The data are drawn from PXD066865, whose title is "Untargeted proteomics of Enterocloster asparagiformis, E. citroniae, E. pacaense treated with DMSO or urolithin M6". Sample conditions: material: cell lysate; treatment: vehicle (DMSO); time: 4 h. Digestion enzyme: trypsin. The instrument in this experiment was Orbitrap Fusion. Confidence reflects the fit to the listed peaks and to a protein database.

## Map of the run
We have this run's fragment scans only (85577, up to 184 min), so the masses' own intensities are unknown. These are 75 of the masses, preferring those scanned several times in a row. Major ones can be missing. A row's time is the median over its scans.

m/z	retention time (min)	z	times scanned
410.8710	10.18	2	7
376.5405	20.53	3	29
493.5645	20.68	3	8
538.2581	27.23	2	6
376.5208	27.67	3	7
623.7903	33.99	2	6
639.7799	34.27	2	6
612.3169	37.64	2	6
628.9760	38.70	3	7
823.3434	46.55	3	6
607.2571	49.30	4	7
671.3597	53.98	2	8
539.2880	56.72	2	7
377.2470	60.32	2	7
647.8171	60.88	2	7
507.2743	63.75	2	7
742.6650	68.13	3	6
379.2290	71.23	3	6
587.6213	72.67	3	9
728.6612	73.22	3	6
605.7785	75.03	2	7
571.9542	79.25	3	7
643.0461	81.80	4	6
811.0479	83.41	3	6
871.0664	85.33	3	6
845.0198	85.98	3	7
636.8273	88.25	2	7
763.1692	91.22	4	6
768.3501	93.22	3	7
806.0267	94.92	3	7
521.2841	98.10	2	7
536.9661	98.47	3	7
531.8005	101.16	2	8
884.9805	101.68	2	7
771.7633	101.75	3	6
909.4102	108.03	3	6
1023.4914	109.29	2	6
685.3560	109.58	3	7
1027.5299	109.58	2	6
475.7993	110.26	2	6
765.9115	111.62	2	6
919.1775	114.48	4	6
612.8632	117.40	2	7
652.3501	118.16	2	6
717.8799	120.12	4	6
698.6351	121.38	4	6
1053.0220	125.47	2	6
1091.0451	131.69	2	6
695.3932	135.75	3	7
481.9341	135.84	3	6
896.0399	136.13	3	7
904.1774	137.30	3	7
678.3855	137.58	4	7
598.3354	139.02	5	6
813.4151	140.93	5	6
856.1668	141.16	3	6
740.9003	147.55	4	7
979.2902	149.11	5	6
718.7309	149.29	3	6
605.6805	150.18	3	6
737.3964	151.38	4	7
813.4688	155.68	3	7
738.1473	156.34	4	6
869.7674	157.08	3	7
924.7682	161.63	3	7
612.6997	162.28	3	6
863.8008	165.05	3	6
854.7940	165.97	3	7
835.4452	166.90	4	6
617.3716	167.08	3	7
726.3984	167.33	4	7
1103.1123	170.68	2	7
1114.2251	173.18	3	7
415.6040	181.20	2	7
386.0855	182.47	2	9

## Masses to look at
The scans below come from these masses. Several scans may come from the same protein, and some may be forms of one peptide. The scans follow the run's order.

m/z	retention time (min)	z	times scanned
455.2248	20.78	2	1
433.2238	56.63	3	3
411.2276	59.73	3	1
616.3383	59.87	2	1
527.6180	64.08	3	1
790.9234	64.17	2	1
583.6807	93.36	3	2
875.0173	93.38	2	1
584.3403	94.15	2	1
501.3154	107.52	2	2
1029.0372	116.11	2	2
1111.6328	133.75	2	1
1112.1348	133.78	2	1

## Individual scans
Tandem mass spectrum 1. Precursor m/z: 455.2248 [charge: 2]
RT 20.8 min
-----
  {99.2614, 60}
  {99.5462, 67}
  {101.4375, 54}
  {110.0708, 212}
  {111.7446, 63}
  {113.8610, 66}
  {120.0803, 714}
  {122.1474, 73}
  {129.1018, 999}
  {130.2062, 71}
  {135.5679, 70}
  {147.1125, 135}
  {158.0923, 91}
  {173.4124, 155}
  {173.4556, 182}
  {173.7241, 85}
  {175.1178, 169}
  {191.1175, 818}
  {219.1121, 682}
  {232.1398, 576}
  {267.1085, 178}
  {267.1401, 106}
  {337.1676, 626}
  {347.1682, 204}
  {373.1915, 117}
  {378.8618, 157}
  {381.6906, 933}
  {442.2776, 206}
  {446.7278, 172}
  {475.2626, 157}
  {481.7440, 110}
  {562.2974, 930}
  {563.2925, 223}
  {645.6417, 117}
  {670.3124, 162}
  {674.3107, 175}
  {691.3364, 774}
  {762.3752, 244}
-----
Ions assigned: 381.69 y7 2+, 562.30 y5, 191.12 a2, 691.34 y6, 120.08 imm F, 219.11 b2, 337.17 y6-H2O 2+, 232.14 y2, 762.38 y7, 563.29 b5, 347.17 y3, 674.31 y6-NH3, 175.12 y1, 475.26 y4, 158.09 y1-NH3
Top hit: FAESKDGR
Confidence: 0.99
Not ruled out: none in contention
Protein: Carbamate kinase (arcC, A0ABV1D6Q6, Enterocloster hominis)

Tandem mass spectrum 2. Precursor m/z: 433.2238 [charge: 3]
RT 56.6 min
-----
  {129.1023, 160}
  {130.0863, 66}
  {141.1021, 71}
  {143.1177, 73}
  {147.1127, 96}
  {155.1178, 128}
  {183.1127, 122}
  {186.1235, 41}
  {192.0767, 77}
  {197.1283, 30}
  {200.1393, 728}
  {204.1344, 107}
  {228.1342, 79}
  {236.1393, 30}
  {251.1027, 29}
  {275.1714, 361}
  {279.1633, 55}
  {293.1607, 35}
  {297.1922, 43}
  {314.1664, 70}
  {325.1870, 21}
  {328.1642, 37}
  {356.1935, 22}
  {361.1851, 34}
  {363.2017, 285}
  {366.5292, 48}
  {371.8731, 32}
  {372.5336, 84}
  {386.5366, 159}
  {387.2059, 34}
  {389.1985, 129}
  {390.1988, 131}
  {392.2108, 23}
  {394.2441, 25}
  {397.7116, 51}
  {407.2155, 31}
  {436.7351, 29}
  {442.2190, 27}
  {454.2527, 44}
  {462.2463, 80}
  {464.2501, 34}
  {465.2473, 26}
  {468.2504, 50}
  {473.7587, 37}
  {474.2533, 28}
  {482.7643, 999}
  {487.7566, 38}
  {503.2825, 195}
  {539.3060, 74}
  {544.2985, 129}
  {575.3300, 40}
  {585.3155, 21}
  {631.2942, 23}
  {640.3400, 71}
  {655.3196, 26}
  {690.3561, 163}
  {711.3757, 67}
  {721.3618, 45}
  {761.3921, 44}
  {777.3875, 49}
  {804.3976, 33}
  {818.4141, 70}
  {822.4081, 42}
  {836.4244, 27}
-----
Ions assigned: no ion series assigned
Top hit: not identified

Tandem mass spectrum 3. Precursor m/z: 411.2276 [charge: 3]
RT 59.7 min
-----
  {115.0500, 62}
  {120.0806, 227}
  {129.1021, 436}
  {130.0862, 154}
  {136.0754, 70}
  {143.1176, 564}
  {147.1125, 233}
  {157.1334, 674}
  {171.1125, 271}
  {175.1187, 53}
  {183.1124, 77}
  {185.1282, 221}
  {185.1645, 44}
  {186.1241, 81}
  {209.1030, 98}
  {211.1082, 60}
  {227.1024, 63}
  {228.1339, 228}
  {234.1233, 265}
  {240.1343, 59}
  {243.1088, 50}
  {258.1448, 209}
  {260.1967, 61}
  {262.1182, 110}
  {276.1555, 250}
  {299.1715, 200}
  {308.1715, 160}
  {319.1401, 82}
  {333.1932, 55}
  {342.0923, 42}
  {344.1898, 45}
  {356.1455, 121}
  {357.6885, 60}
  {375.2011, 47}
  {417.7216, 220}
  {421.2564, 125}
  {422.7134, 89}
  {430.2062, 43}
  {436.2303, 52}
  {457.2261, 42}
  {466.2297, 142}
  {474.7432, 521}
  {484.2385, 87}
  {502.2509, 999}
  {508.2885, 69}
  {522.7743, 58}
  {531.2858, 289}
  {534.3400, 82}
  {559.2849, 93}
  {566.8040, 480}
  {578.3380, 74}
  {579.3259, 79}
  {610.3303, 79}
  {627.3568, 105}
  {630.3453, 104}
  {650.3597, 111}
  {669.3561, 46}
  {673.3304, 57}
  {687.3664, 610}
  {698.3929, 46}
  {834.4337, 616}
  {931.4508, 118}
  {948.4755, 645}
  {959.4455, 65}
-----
Ions assigned: 502.25 y4, 157.13 internal AI-CO, 948.48 y8, 834.43 y7, 687.37 y6, 143.12 a2, 474.74 y8 2+, 566.80 y10 2+, 129.10 y1-H2O, 531.29 y9 2+, 171.11 b2, 234.12 internal NF-CO, 276.16 y2, 147.11 y1, 228.13 internal IN, 120.08 imm F, 185.13 internal AI, 417.72 y7 2+, 258.14 y2-H2O, 299.17 internal AIN, 130.09 y1-NH3, 466.23 y8-NH3 2+, 356.15 internal PEE, 931.45 y8-NH3, 262.12 internal NF, 630.35 y5, 484.24 y4-H2O, 319.14 internal NFG, 186.12 internal GK, 227.10 internal PE, 522.77 y9-NH3 2+, 333.19 internal FGK, 375.20 internal INF, 669.36 y6-H2O, 344.19 y6 2+
Top hit: VAINFGKPEEK
Confidence: 0.99
Not ruled out: none in contention
Protein: Carbamate kinase (arcC, A0ABV1D6Q6, Enterocloster hominis)

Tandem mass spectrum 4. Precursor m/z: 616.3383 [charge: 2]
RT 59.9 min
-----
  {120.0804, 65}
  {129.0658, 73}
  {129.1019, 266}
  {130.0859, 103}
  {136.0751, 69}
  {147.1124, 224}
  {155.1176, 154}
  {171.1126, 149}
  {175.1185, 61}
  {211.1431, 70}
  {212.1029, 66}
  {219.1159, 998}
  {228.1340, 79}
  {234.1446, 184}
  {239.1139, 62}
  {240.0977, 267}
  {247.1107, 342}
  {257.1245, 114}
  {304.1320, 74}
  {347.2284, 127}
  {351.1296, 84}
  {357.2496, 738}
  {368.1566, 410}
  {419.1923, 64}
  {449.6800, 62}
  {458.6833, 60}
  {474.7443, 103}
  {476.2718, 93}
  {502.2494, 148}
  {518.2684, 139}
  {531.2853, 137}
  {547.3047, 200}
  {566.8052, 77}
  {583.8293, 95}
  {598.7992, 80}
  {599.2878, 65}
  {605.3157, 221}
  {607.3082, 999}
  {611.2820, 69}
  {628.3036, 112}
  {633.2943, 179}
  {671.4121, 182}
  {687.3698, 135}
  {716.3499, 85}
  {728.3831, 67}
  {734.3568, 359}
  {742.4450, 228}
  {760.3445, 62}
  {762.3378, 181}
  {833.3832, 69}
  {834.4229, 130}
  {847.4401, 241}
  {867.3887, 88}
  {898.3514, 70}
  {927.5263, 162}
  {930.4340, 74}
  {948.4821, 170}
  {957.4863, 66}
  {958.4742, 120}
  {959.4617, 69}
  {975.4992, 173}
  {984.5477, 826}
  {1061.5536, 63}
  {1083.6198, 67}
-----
Same neutral mass as scan 3, in a different charge state and at about the same time. The peaks in common include that scan's y1, y4, y6, y7, y8, y8 2+, y9 2+ and y10 2+.
Ions assigned: 129.10 y1-H2O, 147.11 y1, 948.48 y8, 171.11 b2, 502.25 y4, 531.29 y9 2+, 687.37 y6, 834.42 y7, 474.74 y8 2+, 130.09 y1-NH3, 566.81 y10 2+, 120.08 imm F, 1061.55 y9
Top hit: VAINFGKPEEK
Confidence: 0.90
Not ruled out: none in contention
Protein: Carbamate kinase (arcC, A0ABV1D6Q6, Enterocloster hominis)
Probably co-isolated: M[+15.9949]VGGQASNIPLK, 2+, precursor 615.83. Ions: 247.11 b2, 304.13 b3, 357.25 y3, 671.41 y6, 742.45 y7, 927.53 y9, 984.55 y10, 1083.62 y11

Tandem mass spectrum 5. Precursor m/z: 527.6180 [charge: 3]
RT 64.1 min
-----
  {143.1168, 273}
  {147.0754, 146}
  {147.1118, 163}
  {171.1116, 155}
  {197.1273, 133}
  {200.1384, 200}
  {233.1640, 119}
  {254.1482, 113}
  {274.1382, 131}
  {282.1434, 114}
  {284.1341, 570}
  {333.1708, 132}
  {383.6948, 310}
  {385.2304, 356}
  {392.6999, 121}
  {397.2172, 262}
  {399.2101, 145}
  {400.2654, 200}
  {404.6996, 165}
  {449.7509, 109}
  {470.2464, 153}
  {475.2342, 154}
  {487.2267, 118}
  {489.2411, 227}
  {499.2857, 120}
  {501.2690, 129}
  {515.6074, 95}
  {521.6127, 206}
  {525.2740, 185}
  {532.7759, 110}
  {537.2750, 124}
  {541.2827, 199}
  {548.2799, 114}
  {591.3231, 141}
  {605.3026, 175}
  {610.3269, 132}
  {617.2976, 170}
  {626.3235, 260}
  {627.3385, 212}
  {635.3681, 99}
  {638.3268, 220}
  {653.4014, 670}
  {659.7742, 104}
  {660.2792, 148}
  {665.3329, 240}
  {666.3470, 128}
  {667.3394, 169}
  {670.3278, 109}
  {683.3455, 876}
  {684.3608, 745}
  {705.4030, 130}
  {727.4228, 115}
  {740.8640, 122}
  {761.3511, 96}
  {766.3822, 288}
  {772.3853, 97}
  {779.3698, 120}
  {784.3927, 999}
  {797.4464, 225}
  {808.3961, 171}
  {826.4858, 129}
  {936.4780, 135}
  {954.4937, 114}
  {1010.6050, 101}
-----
Ions assigned: 784.39 y7, 683.35 y6, 684.36 b7, 284.13 y2, 383.69 y7-H2O 2+, 766.38 y7-H2O, 143.12 internal GI-CO, 397.22 y3, 626.32 y5, 665.33 y6-H2O, 797.45 b8, 627.34 b6, 521.61 precursor-H2O 3+, 200.14 b2, 525.27 y4, 667.34 b7-NH3, 171.11 internal GI, 147.08 y1, 936.48 y9-H2O, 333.17 y6-H2O 2+, 666.35 b7-H2O, 392.70 y7 2+, 499.29 b5, 954.49 y9, 532.78 y10-H2O 2+, 449.75 b9 2+
Top hit: AKEGIQGLTGTQIHQ
Confidence: 0.99
Not ruled out: none in contention
Protein: Carbamate kinase (arcC, A0ABV1D6Q6, Enterocloster hominis)

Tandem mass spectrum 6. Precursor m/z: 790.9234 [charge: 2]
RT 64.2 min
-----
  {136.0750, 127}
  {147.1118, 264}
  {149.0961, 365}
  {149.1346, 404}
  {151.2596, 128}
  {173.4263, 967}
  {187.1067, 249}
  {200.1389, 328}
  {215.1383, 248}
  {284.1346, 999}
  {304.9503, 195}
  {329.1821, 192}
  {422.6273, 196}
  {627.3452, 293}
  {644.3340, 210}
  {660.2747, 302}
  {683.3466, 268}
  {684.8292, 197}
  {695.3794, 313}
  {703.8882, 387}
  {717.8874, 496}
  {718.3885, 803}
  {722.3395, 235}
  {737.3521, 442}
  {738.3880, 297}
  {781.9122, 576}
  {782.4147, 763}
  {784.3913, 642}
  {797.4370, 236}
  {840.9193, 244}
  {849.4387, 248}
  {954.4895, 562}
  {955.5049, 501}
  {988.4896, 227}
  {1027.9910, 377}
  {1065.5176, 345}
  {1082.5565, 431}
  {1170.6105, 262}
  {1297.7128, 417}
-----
Same neutral mass as scan 5, at another charge and at about the same time. The peaks in common include scan 5's b2, b6, y2, y6, y7 and y9.
Ions assigned: 284.13 y2, 718.39 b14 2+ 13C, 782.41 precursor-NH3 2+, 784.39 y7, 781.91 precursor-H2O 2+, 954.49 y9, 717.89 b14 2+, 1082.56 y10, 1297.71 b13, 1065.52 y10-NH3, 200.14 b2, 627.35 b6, 683.35 y6, 215.14 internal LT, 329.18 b3
Top hit: AKEGIQGLTGTQIHQ
Confidence: 0.99
Not ruled out: none in contention
Protein: Carbamate kinase (arcC, A0ABV1D6Q6, Enterocloster hominis)

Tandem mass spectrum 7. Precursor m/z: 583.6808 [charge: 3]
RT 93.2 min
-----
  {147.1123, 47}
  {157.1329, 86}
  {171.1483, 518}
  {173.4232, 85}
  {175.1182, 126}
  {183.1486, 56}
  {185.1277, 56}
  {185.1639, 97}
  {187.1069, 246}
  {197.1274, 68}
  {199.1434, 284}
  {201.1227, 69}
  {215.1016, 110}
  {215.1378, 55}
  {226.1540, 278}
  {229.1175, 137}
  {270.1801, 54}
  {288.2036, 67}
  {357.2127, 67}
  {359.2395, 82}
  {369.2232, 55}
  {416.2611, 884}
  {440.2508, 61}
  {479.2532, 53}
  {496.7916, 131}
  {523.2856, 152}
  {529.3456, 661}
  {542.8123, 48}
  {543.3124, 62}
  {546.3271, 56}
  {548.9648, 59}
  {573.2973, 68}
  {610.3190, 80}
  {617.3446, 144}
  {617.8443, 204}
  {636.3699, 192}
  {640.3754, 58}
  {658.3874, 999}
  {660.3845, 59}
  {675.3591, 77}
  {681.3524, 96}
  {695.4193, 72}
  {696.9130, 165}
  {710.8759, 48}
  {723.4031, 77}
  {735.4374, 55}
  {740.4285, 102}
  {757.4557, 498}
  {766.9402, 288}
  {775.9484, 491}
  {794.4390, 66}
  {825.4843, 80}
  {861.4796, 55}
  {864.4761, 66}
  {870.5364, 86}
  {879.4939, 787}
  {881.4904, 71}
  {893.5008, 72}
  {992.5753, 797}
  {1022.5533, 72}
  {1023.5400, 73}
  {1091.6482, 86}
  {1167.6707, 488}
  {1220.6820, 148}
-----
Ions assigned: 658.39 y6, 416.26 y4, 992.58 b10, 879.49 b9, 529.35 y5, 171.15 a2, 757.46 y7, 775.95 y15 2+, 1167.67 y11, 766.94 y15-H2O 2+, 199.14 b2, 226.15 internal PK, 636.37 internal PKPAEI, 696.91 y13 2+, 523.29 internal PKPAE, 1220.68 b12, 229.12 internal VE, 496.79 b10 2+, 175.12 y1, 740.43 y14 2+, 870.54 y8, 1091.65 b11, 157.13 internal AI-CO, 359.24 y3, 825.48 y16 2+, 201.12 internal VE-CO, 357.21 b4, 288.20 y2, 440.25 b9 2+, 640.38 y6-H2O, 546.33 b11 2+, 185.13 internal AI, 861.48 b9-H2O, 270.18 b3
Top hit: VVASPKPAEIVEIGAIR
Confidence: 0.99
Not ruled out: none in contention
Protein: Carbamate kinase (arcC, A0ABV1D6Q6, Enterocloster hominis)

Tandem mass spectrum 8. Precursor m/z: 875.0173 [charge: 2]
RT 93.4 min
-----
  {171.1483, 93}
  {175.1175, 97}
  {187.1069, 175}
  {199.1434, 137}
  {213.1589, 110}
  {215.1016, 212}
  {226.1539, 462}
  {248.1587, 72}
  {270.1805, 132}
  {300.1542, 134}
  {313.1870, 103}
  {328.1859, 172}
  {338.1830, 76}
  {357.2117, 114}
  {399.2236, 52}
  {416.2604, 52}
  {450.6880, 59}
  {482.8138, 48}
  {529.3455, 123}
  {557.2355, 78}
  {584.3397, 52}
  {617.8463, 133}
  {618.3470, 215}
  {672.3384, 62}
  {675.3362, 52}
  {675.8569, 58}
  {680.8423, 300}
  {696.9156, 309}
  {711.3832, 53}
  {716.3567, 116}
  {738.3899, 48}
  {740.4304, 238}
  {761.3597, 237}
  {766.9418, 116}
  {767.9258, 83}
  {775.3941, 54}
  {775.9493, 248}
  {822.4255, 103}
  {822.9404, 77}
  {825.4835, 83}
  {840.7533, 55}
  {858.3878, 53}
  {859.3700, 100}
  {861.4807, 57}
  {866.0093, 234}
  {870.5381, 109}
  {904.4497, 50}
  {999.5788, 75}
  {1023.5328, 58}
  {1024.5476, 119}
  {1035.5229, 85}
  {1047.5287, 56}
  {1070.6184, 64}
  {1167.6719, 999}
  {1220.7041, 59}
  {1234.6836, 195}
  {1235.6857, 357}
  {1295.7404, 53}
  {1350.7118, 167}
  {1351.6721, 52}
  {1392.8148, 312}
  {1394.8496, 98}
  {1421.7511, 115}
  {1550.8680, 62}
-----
The same neutral mass as scan 7, in a different charge state and at about the same time. The peaks in common include that scan's y4, y5, y8, y11, y13 2+, y14 2+, y15 2+ and y16 2+.
Ions assigned: 1167.67 y11, 226.15 internal PK, 1392.81 y13, 696.92 y13 2+, 775.95 y15 2+, 740.43 y14 2+, 866.01 precursor-H2O 2+, 199.14 b2, 300.15 internal EIG, 270.18 b3, 529.35 y5, 766.94 y15-H2O 2+, 357.21 b4, 213.16 internal IV, 870.54 y8, 313.19 internal SPK, 175.12 y1, 171.15 a2, 825.48 y16 2+, 999.58 y9, 1070.62 y10, 1550.87 y15, 861.48 b9-H2O, 416.26 y4, 584.34 y11 2+, 399.22 internal VEIG
Top hit: VVASPKPAEIVEIGAIR
Confidence: 0.99
Not ruled out: none in contention
Protein: Carbamate kinase (arcC, A0ABV1D6Q6, Enterocloster hominis)

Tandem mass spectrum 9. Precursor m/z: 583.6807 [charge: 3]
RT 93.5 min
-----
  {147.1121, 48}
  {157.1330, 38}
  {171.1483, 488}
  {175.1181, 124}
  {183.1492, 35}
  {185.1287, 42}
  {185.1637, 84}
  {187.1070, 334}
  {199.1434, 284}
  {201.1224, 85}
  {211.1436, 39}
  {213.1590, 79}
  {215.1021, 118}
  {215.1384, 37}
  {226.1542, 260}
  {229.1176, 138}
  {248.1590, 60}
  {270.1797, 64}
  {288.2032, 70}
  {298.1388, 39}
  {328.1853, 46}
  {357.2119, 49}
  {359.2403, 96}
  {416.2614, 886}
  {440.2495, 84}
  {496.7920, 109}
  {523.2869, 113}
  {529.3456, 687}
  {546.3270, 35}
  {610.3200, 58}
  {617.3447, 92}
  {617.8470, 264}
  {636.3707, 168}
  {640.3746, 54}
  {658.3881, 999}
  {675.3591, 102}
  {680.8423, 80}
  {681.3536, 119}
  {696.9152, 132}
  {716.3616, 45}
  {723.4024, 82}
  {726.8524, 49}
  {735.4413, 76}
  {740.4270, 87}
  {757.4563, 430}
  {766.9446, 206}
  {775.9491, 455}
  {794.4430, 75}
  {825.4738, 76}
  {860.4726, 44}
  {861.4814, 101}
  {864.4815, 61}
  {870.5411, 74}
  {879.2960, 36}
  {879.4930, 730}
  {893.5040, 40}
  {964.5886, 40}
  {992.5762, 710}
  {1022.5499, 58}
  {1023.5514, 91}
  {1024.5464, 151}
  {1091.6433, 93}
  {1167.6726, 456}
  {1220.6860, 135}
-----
Same neutral mass as scan 8, in a different charge state and at about the same time. Shared peaks include scan 8's y1, y4, y5, y8, y11, y13 2+, y14 2+ and y15 2+.
Ions assigned: 658.39 y6, 416.26 y4, 879.49 b9, 992.58 b10, 529.35 y5, 171.15 a2, 1167.67 y11, 775.95 y15 2+, 757.46 y7, 199.14 b2, 226.15 internal PK, 766.94 y15-H2O 2+, 636.37 internal PKPAEI, 229.12 internal VE, 1220.69 b12, 696.92 y13 2+, 175.12 y1, 523.29 internal PKPAE, 496.79 b10 2+, 861.48 b9-H2O, 359.24 y3, 1091.64 b11, 740.43 y14 2+, 201.12 internal VE-CO, 440.25 b9 2+, 185.16 internal IV-CO, 213.16 internal IV, 870.54 y8, 288.20 y2, 270.18 b3, 640.37 y6-H2O, 357.21 b4, 185.13 internal AI, 964.59 a10, 298.14 internal PAE, 157.13 internal AI-CO, 546.33 b11 2+
Top hit: VVASPKPAEIVEIGAIR
Confidence: 0.99
Not ruled out: none in contention
Protein: Carbamate kinase (arcC, A0ABV1D6Q6, Enterocloster hominis)

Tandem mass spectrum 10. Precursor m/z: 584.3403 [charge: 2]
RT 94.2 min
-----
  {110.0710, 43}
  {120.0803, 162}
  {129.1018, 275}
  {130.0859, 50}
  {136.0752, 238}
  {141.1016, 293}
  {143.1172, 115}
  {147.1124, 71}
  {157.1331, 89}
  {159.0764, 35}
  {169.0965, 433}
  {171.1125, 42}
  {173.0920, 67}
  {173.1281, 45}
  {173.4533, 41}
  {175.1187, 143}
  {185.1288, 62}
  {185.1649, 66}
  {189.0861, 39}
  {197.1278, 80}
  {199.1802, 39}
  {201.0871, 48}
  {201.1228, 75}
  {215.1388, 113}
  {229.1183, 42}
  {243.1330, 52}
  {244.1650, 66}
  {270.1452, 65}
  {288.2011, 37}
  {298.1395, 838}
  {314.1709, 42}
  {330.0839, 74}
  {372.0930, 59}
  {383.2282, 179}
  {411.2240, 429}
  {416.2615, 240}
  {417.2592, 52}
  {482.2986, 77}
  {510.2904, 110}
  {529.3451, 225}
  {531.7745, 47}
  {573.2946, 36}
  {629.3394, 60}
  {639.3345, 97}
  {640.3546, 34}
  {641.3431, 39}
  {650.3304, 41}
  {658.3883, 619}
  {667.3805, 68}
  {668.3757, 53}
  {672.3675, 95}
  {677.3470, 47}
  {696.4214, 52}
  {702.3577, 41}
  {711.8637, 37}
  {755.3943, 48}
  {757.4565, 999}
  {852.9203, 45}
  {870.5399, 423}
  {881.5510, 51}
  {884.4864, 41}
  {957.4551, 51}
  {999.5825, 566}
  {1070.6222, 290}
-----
Relative to scan 8, the neutral mass is about 581.35 Da lighter. Shared peaks include scan 8's y1, y4, y5, y8, y9 and y10.
Ions assigned: 757.46 y7, 298.14 b3, 658.39 y6, 999.58 y9, 169.10 b2, 411.22 b4, 870.54 y8, 141.10 a2, 1070.62 y10, 416.26 y4, 529.35 y5, 383.23 a4, 175.12 y1, 143.12 internal IG-CO, 215.14 internal EI-CO, 510.29 b5, 639.33 b6, 157.13 internal AI-CO, 482.30 a5, 201.12 internal VE-CO, 173.09 internal AE-CO, 270.15 a3, 185.13 internal AI, 243.13 internal EI, 201.09 internal AE, 171.11 internal IG, 229.12 internal VE, 314.17 internal AEI, 288.20 y2
Top hit: PAEIVEIGAIR
Confidence: 0.99
Not ruled out: none in contention
Protein: Carbamate kinase (arcC, A0ABV1D6Q6, Enterocloster hominis)

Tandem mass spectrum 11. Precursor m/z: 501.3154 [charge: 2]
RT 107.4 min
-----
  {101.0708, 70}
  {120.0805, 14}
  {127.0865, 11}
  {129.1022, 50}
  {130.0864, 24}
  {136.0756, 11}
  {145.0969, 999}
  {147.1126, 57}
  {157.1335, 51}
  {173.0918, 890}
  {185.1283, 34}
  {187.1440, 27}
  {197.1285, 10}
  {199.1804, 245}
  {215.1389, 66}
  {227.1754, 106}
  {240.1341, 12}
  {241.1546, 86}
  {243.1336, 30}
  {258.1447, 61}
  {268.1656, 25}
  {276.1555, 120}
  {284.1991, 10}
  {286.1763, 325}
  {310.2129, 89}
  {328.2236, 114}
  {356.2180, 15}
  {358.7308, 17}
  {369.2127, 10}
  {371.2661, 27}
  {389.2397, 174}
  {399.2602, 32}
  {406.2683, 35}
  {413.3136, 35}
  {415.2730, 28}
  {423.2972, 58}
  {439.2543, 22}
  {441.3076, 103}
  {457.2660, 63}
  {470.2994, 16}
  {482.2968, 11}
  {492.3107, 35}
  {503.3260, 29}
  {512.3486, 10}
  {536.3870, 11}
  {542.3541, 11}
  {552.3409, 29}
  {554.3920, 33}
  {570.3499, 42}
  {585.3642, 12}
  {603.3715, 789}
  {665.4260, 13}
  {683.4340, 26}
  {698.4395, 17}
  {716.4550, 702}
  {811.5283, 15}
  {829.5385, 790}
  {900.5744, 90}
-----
Ions assigned: 145.10 a2, 173.09 b2, 829.54 y7, 603.37 y5, 716.46 y6, 286.18 b3, 199.18 internal LI-CO, 389.24 y3, 276.16 y2, 328.22 internal LIT, 227.18 internal LI, 441.31 internal LITL, 900.57 y8, 310.21 internal LIT-H2O, 215.14 internal IT, 457.27 internal TLLE, 258.14 y2-H2O, 147.11 y1, 157.13 internal AL-CO, 129.10 y1-H2O, 492.31 precursor-H2O 2+, 406.27 y7-H2O 2+, 185.13 internal AL, 399.26 b4, 243.13 internal LE, 415.27 y7 2+, 371.27 a4, 187.14 internal IT-CO, 268.17 b3-H2O, 130.09 y1-NH3, 698.44 y6-H2O, 358.73 y6 2+, 811.53 y7-H2O, 356.22 internal LLE, 585.36 y5-H2O, 482.30 b5-H2O, 197.13 internal IT-H2O
Top hit: TALITLLEK
Confidence: 0.99
Not ruled out: none in contention
Protein: Carbamate kinase (arcC, A0ABV1D6Q6, Enterocloster hominis)

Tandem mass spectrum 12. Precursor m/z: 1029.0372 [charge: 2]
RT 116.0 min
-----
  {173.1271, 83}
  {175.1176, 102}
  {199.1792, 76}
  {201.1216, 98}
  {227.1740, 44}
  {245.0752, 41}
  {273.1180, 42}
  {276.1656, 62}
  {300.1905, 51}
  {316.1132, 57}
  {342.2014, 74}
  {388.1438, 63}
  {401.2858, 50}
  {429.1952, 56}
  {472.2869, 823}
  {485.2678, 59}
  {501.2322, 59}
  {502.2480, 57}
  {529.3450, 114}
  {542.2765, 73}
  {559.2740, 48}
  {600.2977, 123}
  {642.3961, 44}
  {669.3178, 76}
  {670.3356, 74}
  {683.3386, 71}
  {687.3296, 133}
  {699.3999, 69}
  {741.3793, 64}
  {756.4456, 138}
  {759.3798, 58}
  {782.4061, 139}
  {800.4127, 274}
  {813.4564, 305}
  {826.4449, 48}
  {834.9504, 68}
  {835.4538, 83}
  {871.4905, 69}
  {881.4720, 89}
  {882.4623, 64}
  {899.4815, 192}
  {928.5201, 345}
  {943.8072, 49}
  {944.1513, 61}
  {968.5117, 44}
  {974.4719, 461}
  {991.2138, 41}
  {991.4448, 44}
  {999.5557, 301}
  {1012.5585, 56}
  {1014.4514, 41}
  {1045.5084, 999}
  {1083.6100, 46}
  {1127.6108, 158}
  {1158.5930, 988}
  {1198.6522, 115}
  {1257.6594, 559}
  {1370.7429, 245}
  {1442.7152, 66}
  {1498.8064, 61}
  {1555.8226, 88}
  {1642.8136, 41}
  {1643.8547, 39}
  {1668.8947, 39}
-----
Ions assigned: 1045.51 y11, 1158.59 y12, 472.29 y4, 1257.66 y13, 974.47 y10, 813.46 y9, 800.41 b8, 1370.74 y14, 899.48 b9, 782.41 b8-H2O, 687.33 b7, 175.12 y1, 201.12 b2, 881.47 b9-H2O, 1555.82 y16, 173.13 a2, 669.32 b7-H2O, 871.49 a9, 882.46 b9-NH3, 388.14 internal DSGQ, 276.17 y2, 1498.81 y15, 502.25 b5, 1012.56 b10, 300.19 b3, 559.27 b6, 1083.61 b11, 642.40 y6, 273.12 internal SGQ
Top hit: SLVDSGQLVIAC[+58.0055]GGGGIPVTR
Confidence: 0.90
Not ruled out: none in contention
Protein: Carbamate kinase (arcC, A0ABV1D6Q6, Enterocloster hominis)

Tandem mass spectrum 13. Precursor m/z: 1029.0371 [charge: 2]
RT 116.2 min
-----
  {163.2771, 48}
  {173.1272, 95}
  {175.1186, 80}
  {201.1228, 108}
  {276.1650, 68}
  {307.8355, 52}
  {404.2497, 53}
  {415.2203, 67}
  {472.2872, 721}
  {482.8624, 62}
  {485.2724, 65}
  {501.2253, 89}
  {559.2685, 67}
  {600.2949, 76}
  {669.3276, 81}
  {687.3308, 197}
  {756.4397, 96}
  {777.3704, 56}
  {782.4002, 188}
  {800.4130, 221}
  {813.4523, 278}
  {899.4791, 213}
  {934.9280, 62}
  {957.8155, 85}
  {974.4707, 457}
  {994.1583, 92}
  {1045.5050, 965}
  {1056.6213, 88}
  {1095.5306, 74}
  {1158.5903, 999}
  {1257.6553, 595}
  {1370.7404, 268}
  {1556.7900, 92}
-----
The same precursor as scan 12 and at about the same time. The peaks in common include that scan's y2, y4, y9, y10, y11, y12, y13 and y14.
Ions assigned: 1158.59 y12, 1045.51 y11, 472.29 y4, 1257.66 y13, 974.47 y10, 813.45 y9, 1370.74 y14, 800.41 b8, 899.48 b9, 687.33 b7, 782.40 b8-H2O, 201.12 b2, 756.44 y8, 173.13 a2, 175.12 y1, 276.17 y2, 559.27 b6, 415.22 b4
Top hit: SLVDSGQLVIAC[+58.0055]GGGGIPVTR
Confidence: 0.90
Not ruled out: none in contention
Protein: Carbamate kinase (arcC, A0ABV1D6Q6, Enterocloster hominis)

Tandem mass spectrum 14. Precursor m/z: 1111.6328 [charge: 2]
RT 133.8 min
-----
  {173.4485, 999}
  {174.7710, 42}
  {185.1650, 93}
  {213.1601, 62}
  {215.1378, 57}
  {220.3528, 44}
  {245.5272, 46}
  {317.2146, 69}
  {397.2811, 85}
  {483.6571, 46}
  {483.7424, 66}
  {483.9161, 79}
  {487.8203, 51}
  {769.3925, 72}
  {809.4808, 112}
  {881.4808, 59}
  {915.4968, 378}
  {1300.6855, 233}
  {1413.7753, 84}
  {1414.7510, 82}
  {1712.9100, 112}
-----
Ions assigned: 915.50 y8, 1300.69 y12, 1712.91 y17, 809.48 b9, 185.17 a2, 397.28 b4, 1413.78 y13, 317.21 y3, 213.16 b2, 215.14 internal TL
Top hit: IVIALGGNALGNTLPEQMIAVK
Confidence: 0.90
Not ruled out: none in contention
Protein: Carbamate kinase (arcC, A0ABV1D6Q6, Enterocloster hominis)

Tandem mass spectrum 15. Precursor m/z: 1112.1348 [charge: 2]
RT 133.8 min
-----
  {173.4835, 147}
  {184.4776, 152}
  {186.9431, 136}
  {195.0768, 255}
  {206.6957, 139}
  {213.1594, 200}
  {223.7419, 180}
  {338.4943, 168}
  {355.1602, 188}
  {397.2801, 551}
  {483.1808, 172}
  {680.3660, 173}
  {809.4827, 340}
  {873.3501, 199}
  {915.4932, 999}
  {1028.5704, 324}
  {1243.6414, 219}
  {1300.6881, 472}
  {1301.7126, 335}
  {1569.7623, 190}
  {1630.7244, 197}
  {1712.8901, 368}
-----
Ions assigned: 915.49 y8, 397.28 b4, 1300.69 y12, 1712.89 y17, 809.48 b9, 1028.57 y9, 213.16 b2, 355.16 internal PEQ
Top hit: IVIALGGNALGNTLPEQMIAVK via the M+1 peak
Confidence: 0.90
Not ruled out: none in contention
Protein: Carbamate kinase (arcC, A0ABV1D6Q6, Enterocloster hominis)

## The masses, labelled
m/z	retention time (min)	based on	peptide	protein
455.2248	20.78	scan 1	FAESKDGR	arcC
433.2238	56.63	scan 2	no label	-
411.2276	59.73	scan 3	VAINFGKPEEK	arcC
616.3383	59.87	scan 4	VAINFGKPEEK	arcC
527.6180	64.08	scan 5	AKEGIQGLTGTQIHQ	arcC
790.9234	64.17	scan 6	AKEGIQGLTGTQIHQ	arcC
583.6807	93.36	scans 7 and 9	VVASPKPAEIVEIGAIR	arcC
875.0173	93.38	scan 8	VVASPKPAEIVEIGAIR	arcC
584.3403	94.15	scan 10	PAEIVEIGAIR	arcC
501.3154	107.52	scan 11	TALITLLEK	arcC
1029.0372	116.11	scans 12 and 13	SLVDSGQLVIAC[+58.0055]GGGGIPVTR	arcC
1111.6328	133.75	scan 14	IVIALGGNALGNTLPEQMIAVK	arcC
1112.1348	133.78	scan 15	IVIALGGNALGNTLPEQMIAVK via the M+1 peak	arcC

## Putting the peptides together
- Scans 1, 3, 4, 5, 6, 7, 8, 9, 10, 11, 12, 13, 14 and 15: 8 peptides of Carbamate kinase (arcC, A0ABV1D6Q6, Enterocloster hominis). These scans cover residues 8-29, 164-201, 240-250 and 284-315 of its 315 residues.